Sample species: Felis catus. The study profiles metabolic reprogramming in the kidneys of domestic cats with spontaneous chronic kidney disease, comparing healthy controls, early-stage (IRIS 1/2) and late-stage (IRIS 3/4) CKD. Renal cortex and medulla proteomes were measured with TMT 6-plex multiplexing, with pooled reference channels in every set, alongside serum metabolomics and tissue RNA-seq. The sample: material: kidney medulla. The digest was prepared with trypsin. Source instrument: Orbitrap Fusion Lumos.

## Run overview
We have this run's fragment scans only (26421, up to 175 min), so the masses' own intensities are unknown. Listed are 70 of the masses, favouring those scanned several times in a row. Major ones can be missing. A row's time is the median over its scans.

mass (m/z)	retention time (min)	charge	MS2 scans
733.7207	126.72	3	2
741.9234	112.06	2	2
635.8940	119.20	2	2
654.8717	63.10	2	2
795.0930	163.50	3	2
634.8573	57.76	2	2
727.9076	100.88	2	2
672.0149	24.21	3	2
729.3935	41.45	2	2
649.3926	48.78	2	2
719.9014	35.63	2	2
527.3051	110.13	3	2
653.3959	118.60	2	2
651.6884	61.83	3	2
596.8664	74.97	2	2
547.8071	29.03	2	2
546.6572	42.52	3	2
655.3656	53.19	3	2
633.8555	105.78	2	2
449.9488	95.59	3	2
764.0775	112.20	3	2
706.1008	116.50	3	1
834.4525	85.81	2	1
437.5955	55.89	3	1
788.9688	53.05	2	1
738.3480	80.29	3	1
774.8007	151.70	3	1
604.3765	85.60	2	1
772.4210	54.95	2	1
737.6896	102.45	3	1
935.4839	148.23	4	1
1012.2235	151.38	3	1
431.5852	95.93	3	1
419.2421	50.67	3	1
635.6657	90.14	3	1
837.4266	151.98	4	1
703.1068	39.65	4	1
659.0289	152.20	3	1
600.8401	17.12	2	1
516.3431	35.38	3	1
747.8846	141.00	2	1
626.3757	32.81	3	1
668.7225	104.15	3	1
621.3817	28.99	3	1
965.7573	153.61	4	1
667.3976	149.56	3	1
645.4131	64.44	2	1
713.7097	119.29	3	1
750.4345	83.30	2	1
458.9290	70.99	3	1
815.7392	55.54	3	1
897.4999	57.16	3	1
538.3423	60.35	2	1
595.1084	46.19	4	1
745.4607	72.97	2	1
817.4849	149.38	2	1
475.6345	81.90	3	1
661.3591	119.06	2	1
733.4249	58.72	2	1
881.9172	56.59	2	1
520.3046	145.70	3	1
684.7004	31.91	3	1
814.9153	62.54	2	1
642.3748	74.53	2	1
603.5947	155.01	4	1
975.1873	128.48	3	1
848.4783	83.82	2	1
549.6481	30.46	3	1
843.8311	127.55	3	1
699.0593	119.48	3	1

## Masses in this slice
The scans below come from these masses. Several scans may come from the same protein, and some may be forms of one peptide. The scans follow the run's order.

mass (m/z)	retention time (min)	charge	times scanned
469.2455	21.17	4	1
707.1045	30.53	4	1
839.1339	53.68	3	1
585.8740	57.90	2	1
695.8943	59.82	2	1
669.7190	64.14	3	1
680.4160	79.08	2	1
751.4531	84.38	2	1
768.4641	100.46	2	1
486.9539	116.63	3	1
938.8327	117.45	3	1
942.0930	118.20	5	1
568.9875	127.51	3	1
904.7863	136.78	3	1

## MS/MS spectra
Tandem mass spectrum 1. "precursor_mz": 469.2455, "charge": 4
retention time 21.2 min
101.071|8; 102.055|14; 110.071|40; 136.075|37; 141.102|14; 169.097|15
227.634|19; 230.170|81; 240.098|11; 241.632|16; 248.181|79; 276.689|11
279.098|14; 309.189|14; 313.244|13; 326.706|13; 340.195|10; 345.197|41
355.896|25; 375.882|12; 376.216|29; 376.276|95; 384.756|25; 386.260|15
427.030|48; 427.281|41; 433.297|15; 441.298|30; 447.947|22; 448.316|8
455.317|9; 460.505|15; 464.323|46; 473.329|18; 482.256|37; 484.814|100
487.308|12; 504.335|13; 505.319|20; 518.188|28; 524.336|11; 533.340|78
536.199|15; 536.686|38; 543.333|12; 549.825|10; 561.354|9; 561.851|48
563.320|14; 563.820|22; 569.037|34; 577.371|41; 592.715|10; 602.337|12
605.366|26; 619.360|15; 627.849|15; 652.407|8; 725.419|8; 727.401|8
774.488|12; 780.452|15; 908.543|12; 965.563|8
First choice: QEYDESGPSIVHRK(tmt)
Certainty: very strong, 99%
Other candidates: n/a
Source protein: Actin, cytoplasmic 1 (ACTB, A0ABI7WIJ4)
Identified fragments:
484.81 y6^2+
376.28 y1
230.17 whole tag
533.34 y7^2+
561.85 y8^2+
110.07 imm H
136.08 imm Y
441.30 y5^2+
518.19 b4-H2O
605.37 y9^2+
355.90 y7^3+
384.76 y4^2+
536.20 b4
102.06 imm E
326.71 y3-NH3^2+
524.34 y7-H2O^2+
240.10 b2-H2O
101.07 a1
652.41 y3-NH3
727.40 y11^2+

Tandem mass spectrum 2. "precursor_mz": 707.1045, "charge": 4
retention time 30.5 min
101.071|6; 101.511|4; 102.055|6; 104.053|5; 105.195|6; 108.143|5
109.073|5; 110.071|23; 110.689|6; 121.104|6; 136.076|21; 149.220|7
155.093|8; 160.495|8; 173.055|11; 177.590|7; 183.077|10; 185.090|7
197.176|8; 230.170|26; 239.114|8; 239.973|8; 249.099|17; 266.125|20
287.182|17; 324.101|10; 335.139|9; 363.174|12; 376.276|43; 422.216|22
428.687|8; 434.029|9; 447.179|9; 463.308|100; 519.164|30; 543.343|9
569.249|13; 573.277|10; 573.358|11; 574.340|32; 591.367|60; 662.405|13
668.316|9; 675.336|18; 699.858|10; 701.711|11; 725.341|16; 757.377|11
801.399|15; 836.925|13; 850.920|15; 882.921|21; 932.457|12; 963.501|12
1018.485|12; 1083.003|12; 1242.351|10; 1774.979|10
First choice: HQGVM(ox)VGMGQK(tmt)DSYVGDEAQSK(tmt)
Certainty: very strong, 99%
Other candidates: n/a
Source protein: Actin, cytoplasmic 1 (ACTB, A0ABI7WIJ4)
Identified fragments:
463.31 y2
591.37 y3
376.28 y1
574.34 y3-NH3
230.17 whole tag
110.07 imm H
422.22 b4
136.08 imm Y
266.13 b2
287.18 y3-H2O^2+
249.10 b2-NH3
725.34 b7
569.25 b5
662.41 y4
963.50 y7
363.17 b7^2+
573.36 y3-H2O
173.06 internal GD
757.38 b12^2+
699.86 b11^2+
668.32 b6
543.34 internal GQK(tmt)
101.07 imm Q
102.06 imm E
104.05 imm M

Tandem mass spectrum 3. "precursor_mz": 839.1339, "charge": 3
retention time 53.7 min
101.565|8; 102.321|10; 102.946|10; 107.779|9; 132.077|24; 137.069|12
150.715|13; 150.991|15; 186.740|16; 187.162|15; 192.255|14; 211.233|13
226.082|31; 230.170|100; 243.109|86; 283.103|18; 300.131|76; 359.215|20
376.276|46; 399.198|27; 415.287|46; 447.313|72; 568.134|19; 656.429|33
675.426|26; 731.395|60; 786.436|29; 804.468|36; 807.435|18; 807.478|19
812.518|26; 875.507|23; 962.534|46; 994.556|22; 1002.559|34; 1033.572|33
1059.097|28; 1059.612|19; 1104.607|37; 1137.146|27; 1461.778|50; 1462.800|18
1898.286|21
First choice: NQGVIQGK(tmt)PPYAASAEEVAK(tmt)
Certainty: very strong, 99%
Other candidates: n/a
Source protein: Family with sequence similarity 120A (FAM120A, A0ABI7WZ86)
Identified fragments:
230.17 whole tag
243.11 b2
300.13 b3
447.31 y2
731.40 y12^2+
1461.78 y12
962.53 y7
376.28 y1
415.29 internal GK(tmt)
1104.61 y9
804.47 y5
1002.56 y15^2+
1033.57 y8
656.43 internal IQGK(tmt)
226.08 b2-NH3
1059.10 y16^2+
399.20 b4
1137.15 y18^2+
675.43 y4
875.51 y6
283.10 b3-NH3

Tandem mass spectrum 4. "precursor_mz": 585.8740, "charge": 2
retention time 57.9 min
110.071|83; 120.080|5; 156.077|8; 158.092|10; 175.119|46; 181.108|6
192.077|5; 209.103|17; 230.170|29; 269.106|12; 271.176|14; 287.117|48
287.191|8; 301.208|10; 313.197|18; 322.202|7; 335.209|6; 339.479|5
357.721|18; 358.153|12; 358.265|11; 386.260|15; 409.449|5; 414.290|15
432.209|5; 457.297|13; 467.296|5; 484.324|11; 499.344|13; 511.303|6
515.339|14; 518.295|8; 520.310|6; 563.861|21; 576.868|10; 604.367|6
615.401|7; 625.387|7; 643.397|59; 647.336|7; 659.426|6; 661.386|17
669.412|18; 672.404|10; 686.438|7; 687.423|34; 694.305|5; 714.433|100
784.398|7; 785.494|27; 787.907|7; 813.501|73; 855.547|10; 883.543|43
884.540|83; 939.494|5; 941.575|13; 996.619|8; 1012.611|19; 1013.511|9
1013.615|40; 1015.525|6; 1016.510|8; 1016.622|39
First choice: (tmt)-GVISTPVIR
Certainty: very strong, 99%
Other candidates: n/a
Source protein: Family with sequence similarity 120A (FAM120A, A0ABI7WZ86)
Identified fragments:
175.12 y1
883.54 b7
687.42 b5
230.17 whole tag
785.49 y7
669.41 b5-H2O
386.26 b2
271.18 y2-NH3
499.34 b3
484.32 y4
358.27 a2
672.40 y6
576.87 precursor-H2O^2+
855.55 a7
158.09 y1-NH3
287.19 b1
996.62 b8
659.43 a5
467.30 y4-NH3

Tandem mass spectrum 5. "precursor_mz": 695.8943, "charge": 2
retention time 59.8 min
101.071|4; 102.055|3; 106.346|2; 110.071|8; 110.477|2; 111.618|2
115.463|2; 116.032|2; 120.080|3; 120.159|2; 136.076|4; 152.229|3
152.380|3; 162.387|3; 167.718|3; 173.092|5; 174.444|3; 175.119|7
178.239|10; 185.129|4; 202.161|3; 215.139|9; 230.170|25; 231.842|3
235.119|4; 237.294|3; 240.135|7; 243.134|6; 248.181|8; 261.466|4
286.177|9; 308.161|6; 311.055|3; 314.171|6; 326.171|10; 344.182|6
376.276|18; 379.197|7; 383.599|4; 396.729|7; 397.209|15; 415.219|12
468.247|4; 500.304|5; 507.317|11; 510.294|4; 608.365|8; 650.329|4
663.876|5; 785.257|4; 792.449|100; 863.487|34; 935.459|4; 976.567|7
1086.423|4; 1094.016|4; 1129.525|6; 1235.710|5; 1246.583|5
First choice: EITALAPSTMK(tmt)
Certainty: very strong, 99%
Other candidates: n/a
Source protein: Actin, cytoplasmic 1 (ACTB, A0ABI7WIJ4)
Identified fragments:
792.45 y5
863.49 y6
230.17 whole tag
376.28 y1
397.21 b4-H2O
415.22 b4
507.32 y2
326.17 b3-H2O
215.14 a2
286.18 internal ITA
608.37 y3
976.57 y7
396.73 y5^2+
344.18 b3
243.13 b2
173.09 internal TA
510.29 b5-H2O
185.13 internal AL
102.06 a1

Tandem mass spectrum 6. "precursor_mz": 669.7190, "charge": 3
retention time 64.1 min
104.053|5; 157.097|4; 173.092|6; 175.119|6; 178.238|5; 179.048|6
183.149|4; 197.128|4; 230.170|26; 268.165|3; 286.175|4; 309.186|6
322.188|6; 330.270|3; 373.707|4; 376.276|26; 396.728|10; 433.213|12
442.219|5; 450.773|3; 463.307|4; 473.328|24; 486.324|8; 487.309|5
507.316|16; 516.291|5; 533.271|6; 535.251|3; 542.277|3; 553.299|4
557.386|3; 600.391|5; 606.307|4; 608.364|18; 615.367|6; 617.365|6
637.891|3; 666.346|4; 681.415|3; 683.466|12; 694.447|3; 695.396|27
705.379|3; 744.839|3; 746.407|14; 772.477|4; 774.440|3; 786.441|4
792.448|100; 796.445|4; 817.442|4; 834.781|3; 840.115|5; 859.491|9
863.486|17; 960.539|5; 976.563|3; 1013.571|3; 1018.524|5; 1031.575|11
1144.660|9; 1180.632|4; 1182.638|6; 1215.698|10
Compared with scan 5, this peptide measures about 616.36 Da heavier. Shared peaks include that scan's y1, y2, y3, y5, y5^2+, y6 and y7. Shifted by that mass: that scan's b2 to 859.49 (b5 here), b3 to 960.54 (b6 here), b4 to 1031.58 (b7 here).
First choice: MQK(tmt)EITALAPSTMK(tmt)
Certainty: very strong, 99%
Other candidates: n/a
Source protein: Actin, cytoplasmic 1 (ACTB, A0ABI7WIJ4)
Identified fragments:
792.45 y5
695.40 y4
230.17 whole tag
376.28 y1
608.36 y3
863.49 y6
507.32 y2
746.41 b4
1031.58 b7
396.73 y5^2+
1215.70 b9
1144.66 b8
859.49 b5
486.32 internal QK(tmt)
615.37 internal QK(tmt)E
173.09 internal TA
309.19 b3^2+
617.37 b3
104.05 imm M
600.39 internal K(tmt)EI
960.54 b6
516.29 b7^2+
487.31 internal K(tmt)E
286.18 internal ITA
373.71 b4^2+
774.44 y5-H2O
268.17 internal ITA-H2O
976.56 y7
1013.57 b7-H2O

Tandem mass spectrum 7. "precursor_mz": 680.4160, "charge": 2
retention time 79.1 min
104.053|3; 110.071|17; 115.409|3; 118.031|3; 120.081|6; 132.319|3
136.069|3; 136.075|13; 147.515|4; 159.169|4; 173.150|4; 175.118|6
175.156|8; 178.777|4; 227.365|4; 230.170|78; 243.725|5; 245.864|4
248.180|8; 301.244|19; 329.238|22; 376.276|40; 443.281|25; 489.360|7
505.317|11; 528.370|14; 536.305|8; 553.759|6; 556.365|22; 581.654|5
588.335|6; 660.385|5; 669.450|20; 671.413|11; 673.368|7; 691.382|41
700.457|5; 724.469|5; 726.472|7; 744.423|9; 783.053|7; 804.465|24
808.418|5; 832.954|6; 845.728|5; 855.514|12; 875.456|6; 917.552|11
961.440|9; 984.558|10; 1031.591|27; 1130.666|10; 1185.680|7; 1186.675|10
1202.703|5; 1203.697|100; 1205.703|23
First choice: (tmt)-VNLLGEEK(tmt)
Certainty: very strong, 99%
Other candidates: n/a
Source protein: Receptor expression-enhancing protein (REEP5, A0ABI7Z3W8)
Identified fragments:
230.17 whole tag
691.38 y4
376.28 y1
1031.59 y7
443.28 b2
804.47 y5
556.37 b3
329.24 b1
669.45 b4
301.24 a1
528.37 a3
855.51 b6
505.32 y2
671.41 precursor-H2O^2+
917.55 y6
984.56 b7
726.47 b5
673.37 y4-H2O

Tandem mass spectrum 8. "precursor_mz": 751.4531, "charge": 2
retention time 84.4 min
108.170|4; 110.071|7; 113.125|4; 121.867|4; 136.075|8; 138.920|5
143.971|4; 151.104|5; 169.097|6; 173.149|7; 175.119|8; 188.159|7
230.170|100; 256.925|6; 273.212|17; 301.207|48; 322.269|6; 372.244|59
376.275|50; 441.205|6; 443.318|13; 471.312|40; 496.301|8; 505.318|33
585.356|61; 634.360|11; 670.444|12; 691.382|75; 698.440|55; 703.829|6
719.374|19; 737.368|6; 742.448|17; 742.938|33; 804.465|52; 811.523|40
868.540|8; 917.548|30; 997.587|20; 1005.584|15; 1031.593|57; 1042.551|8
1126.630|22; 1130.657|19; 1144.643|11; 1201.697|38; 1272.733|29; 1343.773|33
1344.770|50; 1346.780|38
Against scan 7, the neutral mass is about 142.07 Da heavier. Recurring here: scan 7's y1, y2, y4, y5, y6 and y7. Moved by the same mass: scan 7's b1 to 471.31 (b3 here), b2 to 585.36 (b4 here), b3 to 698.44 (b5 here), b4 to 811.52 (b6 here), b5 to 868.54 (b7 here).
First choice: (tmt)-AAVNLLGEEK(tmt)
Certainty: very strong, 99%
Other candidates: n/a
Source protein: Receptor expression-enhancing protein (REEP5, A0ABI7Z3W8)
Identified fragments:
230.17 whole tag
691.38 y4
585.36 b4
372.24 b2
1031.59 y7
698.44 b5
804.47 y5
376.28 y1
301.21 b1
811.52 b6
471.31 b3
1201.70 y9
742.94 precursor-NH3^2+
505.32 y2
917.55 y6
1126.63 b9
997.59 b8
1130.66 y8
273.21 a1
742.45 precursor-H2O^2+
443.32 a3
670.44 a5
634.36 y3
868.54 b7

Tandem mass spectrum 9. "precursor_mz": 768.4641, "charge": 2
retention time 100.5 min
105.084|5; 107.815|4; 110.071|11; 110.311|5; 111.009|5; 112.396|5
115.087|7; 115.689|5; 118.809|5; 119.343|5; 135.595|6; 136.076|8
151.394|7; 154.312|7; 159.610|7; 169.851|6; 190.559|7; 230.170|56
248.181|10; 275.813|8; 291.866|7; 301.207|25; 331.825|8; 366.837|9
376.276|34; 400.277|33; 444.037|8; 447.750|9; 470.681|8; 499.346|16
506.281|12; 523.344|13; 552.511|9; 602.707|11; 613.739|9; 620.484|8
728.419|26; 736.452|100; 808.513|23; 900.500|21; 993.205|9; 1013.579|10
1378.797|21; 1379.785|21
First choice: (tmt)-AVVNDATIFK(tmt)
Certainty: very strong, 99%
Other candidates: n/a
Source protein: Cullin-5 (CUL5, G1FQD7)
Identified fragments:
230.17 whole tag
376.28 y1
400.28 b2
728.42 b5
301.21 b1
808.51 y5
900.50 b7
499.35 b3
523.34 y2
1013.58 b8

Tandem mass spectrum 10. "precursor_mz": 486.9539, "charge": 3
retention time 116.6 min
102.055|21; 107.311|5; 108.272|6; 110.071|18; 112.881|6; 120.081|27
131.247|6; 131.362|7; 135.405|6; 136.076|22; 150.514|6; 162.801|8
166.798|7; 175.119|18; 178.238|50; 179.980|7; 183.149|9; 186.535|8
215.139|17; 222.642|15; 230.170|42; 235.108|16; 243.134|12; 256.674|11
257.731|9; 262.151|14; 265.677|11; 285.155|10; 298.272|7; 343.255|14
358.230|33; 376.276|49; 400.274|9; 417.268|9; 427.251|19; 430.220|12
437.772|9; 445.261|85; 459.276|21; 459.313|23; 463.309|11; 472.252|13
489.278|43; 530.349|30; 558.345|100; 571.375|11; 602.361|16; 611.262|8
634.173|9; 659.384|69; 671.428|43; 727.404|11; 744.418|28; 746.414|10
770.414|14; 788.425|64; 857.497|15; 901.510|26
First choice: (tmt)-QSILEGLNLSR
Certainty: very strong, 99%
Other candidates: n/a
Source protein: Family with sequence similarity 120A (FAM120A, A0ABI7WZ86)
Identified fragments:
558.35 b3
445.26 b2
659.38 y6
788.43 y7
671.43 b4
489.28 y4
230.17 whole tag
358.23 b1
530.35 a3
901.51 y8
102.06 imm E
427.25 b2-H2O
175.12 y1
215.14 internal LE-CO
602.36 y5
857.50 b6
262.15 y2
770.41 y7-H2O
472.25 y4-NH3
243.13 internal LE
285.16 internal GLN
417.27 a2

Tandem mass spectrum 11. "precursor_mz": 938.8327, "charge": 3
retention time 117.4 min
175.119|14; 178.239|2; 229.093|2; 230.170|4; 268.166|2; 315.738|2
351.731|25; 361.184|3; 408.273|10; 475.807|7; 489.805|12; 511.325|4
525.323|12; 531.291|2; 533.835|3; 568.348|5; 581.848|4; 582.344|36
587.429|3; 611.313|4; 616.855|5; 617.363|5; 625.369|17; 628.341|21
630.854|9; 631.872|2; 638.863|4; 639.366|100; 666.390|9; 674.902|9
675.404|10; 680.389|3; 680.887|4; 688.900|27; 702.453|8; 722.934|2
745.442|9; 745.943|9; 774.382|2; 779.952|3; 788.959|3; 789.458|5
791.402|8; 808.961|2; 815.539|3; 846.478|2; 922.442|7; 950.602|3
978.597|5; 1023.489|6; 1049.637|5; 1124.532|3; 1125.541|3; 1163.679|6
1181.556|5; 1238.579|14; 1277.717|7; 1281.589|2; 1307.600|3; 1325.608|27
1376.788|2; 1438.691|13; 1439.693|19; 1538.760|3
First choice: (tmt)-K(tmt)DLYANNVLSGGTTMYPGIADR
Certainty: very strong, 99%
Other candidates: n/a
Source protein: a variant or close relative of Actin, cytoplasmic 1 (ACTB, A0ABI7WIJ4)
Identified fragments:
639.37 b7^2+
582.34 b6^2+
688.90 b8^2+
1325.61 y13
351.73 b2^2+
628.34 y6
1439.69 y14 13C
175.12 y1
1238.58 y12
1438.69 y14
525.32 b5^2+
489.81 b4^2+
408.27 b3^2+
745.94 b9^2+ 13C
630.85 b7-NH3^2+
745.44 b9^2+
702.45 b2
791.40 y7
1277.72 b7
922.44 y8
1023.49 y9
1163.68 b6
1181.56 y11
978.60 b4
789.46 b10^2+ 13C
1049.64 b5
611.31 y6-NH3
230.17 whole tag
680.89 b8-NH3^2+ 13C
788.96 b10^2+
815.54 b3
680.39 b8-NH3^2+
950.60 a4
361.18 y3
779.95 b10-H2O^2+
1307.60 y13-H2O
1125.54 y10 13C
1124.53 y10
587.43 b1
531.29 y5
229.09 internal NN
1376.79 b8
808.96 b11-NH3^2+
268.17 internal PGI
774.38 y7-NH3

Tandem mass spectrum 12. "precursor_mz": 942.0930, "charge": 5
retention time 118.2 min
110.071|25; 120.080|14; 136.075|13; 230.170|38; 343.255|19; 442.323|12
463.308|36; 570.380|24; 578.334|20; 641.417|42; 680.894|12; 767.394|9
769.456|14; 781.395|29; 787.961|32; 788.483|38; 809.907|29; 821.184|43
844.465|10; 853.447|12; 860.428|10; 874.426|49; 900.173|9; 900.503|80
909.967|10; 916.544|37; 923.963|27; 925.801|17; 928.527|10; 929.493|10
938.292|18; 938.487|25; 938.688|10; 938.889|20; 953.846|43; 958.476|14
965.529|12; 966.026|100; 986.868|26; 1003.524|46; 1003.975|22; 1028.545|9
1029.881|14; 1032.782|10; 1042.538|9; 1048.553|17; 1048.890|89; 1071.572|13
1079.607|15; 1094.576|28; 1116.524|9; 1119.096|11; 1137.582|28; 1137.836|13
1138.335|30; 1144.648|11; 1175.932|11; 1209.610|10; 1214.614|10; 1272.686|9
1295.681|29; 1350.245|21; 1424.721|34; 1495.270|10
First choice: no peptide assigned

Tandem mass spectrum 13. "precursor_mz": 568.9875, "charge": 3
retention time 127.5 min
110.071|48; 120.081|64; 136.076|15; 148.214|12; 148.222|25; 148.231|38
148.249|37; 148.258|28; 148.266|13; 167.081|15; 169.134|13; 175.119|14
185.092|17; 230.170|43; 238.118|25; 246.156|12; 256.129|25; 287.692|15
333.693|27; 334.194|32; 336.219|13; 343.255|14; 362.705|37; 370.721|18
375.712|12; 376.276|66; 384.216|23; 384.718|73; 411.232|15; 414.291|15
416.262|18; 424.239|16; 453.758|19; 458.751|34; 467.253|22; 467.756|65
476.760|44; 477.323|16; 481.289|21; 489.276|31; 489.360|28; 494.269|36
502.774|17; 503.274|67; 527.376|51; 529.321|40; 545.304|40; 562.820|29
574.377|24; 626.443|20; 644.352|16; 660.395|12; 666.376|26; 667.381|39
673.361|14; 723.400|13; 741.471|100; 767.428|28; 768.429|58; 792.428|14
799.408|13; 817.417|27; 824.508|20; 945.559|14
First choice: (tmt)-LALVDFGSQEAVAR
Certainty: very strong, 99%
Other candidates: n/a
Source protein: Glutamyl-tRNA(Gln) amidotransferase subunit C, mitochondrial (GATC, A0ABI8A0W5)
Identified fragments:
741.47 b5
120.08 imm F
527.38 b3
230.17 whole tag
545.30 y5
817.42 y8
626.44 b4
416.26 y4
414.29 b2
945.56 b7
175.12 y1
673.36 y6
343.26 b1
799.41 y8-H2O
246.16 y2

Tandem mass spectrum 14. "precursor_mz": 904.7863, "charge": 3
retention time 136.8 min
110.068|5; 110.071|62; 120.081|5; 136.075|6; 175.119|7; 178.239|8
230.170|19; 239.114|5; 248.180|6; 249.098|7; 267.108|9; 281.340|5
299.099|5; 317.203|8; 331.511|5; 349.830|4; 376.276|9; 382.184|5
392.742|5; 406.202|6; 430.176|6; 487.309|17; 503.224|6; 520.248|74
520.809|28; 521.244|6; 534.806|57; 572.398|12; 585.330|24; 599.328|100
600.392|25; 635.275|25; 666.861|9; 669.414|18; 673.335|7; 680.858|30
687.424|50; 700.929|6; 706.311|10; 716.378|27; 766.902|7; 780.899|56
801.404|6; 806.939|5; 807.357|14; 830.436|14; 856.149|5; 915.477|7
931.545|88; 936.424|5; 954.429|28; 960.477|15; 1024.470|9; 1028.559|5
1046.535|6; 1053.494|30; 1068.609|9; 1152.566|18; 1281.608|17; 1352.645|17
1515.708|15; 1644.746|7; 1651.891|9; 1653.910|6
First choice: (tmt)-SLGISPFHEYAEVVFTAN(deam)NSGSR
Certainty: very strong, 99%
Other candidates: n/a
Source protein: Transthyretin (TTR, M3WEV9)
Identified fragments:
599.33 b9^2+
931.55 b7
520.25 y5
110.07 imm H
534.81 b8^2+
780.90 b12^2+
687.42 b5
1053.49 y10
680.86 b10^2+
954.43 y9
716.38 b11^2+
600.39 b4
635.28 y6
230.17 whole tag
669.41 b5-H2O
1152.57 y11
1281.61 y12
487.31 b3
1352.65 y13
1515.71 y14
830.44 b13^2+
807.36 y8
572.40 a4
706.31 y7
267.11 internal HE
1068.61 b8
317.20 b1
1644.75 y15
175.12 y1
249.10 internal HE-H2O
136.08 imm Y
503.22 y5-NH3
406.20 y4
120.08 imm F
239.11 internal HE-CO
936.42 y9-H2O

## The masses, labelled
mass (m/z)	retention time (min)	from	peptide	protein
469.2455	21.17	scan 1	QEYDESGPSIVHRK(tmt)	ACTB
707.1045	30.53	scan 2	HQGVM(ox)VGMGQK(tmt)DSYVGDEAQSK(tmt)	ACTB
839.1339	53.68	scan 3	NQGVIQGK(tmt)PPYAASAEEVAK(tmt)	FAM120A
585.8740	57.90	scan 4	(tmt)-GVISTPVIR	FAM120A
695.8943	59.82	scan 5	EITALAPSTMK(tmt)	ACTB
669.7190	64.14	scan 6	MQK(tmt)EITALAPSTMK(tmt)	ACTB
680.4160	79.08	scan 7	(tmt)-VNLLGEEK(tmt)	REEP5
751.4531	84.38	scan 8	(tmt)-AAVNLLGEEK(tmt)	REEP5
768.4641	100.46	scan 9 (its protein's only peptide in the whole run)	(tmt)-AVVNDATIFK(tmt)	CUL5 (rests on one peptide)
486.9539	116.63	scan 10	(tmt)-QSILEGLNLSR	FAM120A
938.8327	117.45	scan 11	(tmt)-K(tmt)DLYANNVLSGGTTMYPGIADR	a variant or close relative of ACTB
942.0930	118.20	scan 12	no label	-
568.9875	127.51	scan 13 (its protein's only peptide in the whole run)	(tmt)-LALVDFGSQEAVAR	GATC (rests on one peptide)
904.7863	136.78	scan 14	(tmt)-SLGISPFHEYAEVVFTAN(deam)NSGSR	TTR

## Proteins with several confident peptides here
- Scans 1, 2, 5, 6 and 11: 5 peptides of Actin, cytoplasmic 1 (ACTB, A0ABI7WIJ4) or of its close relatives.
- Scans 3, 4 and 10: 3 peptides of Family with sequence similarity 120A (FAM120A, A0ABI7WZ86). These scans cover residues 837-847, 938-946 and 961-980 of its 1069 residues.
- Scans 7 and 8: 2 peptides of Receptor expression-enhancing protein (REEP5, A0ABI7Z3W8). These scans cover residues 177-186 of its 189 residues.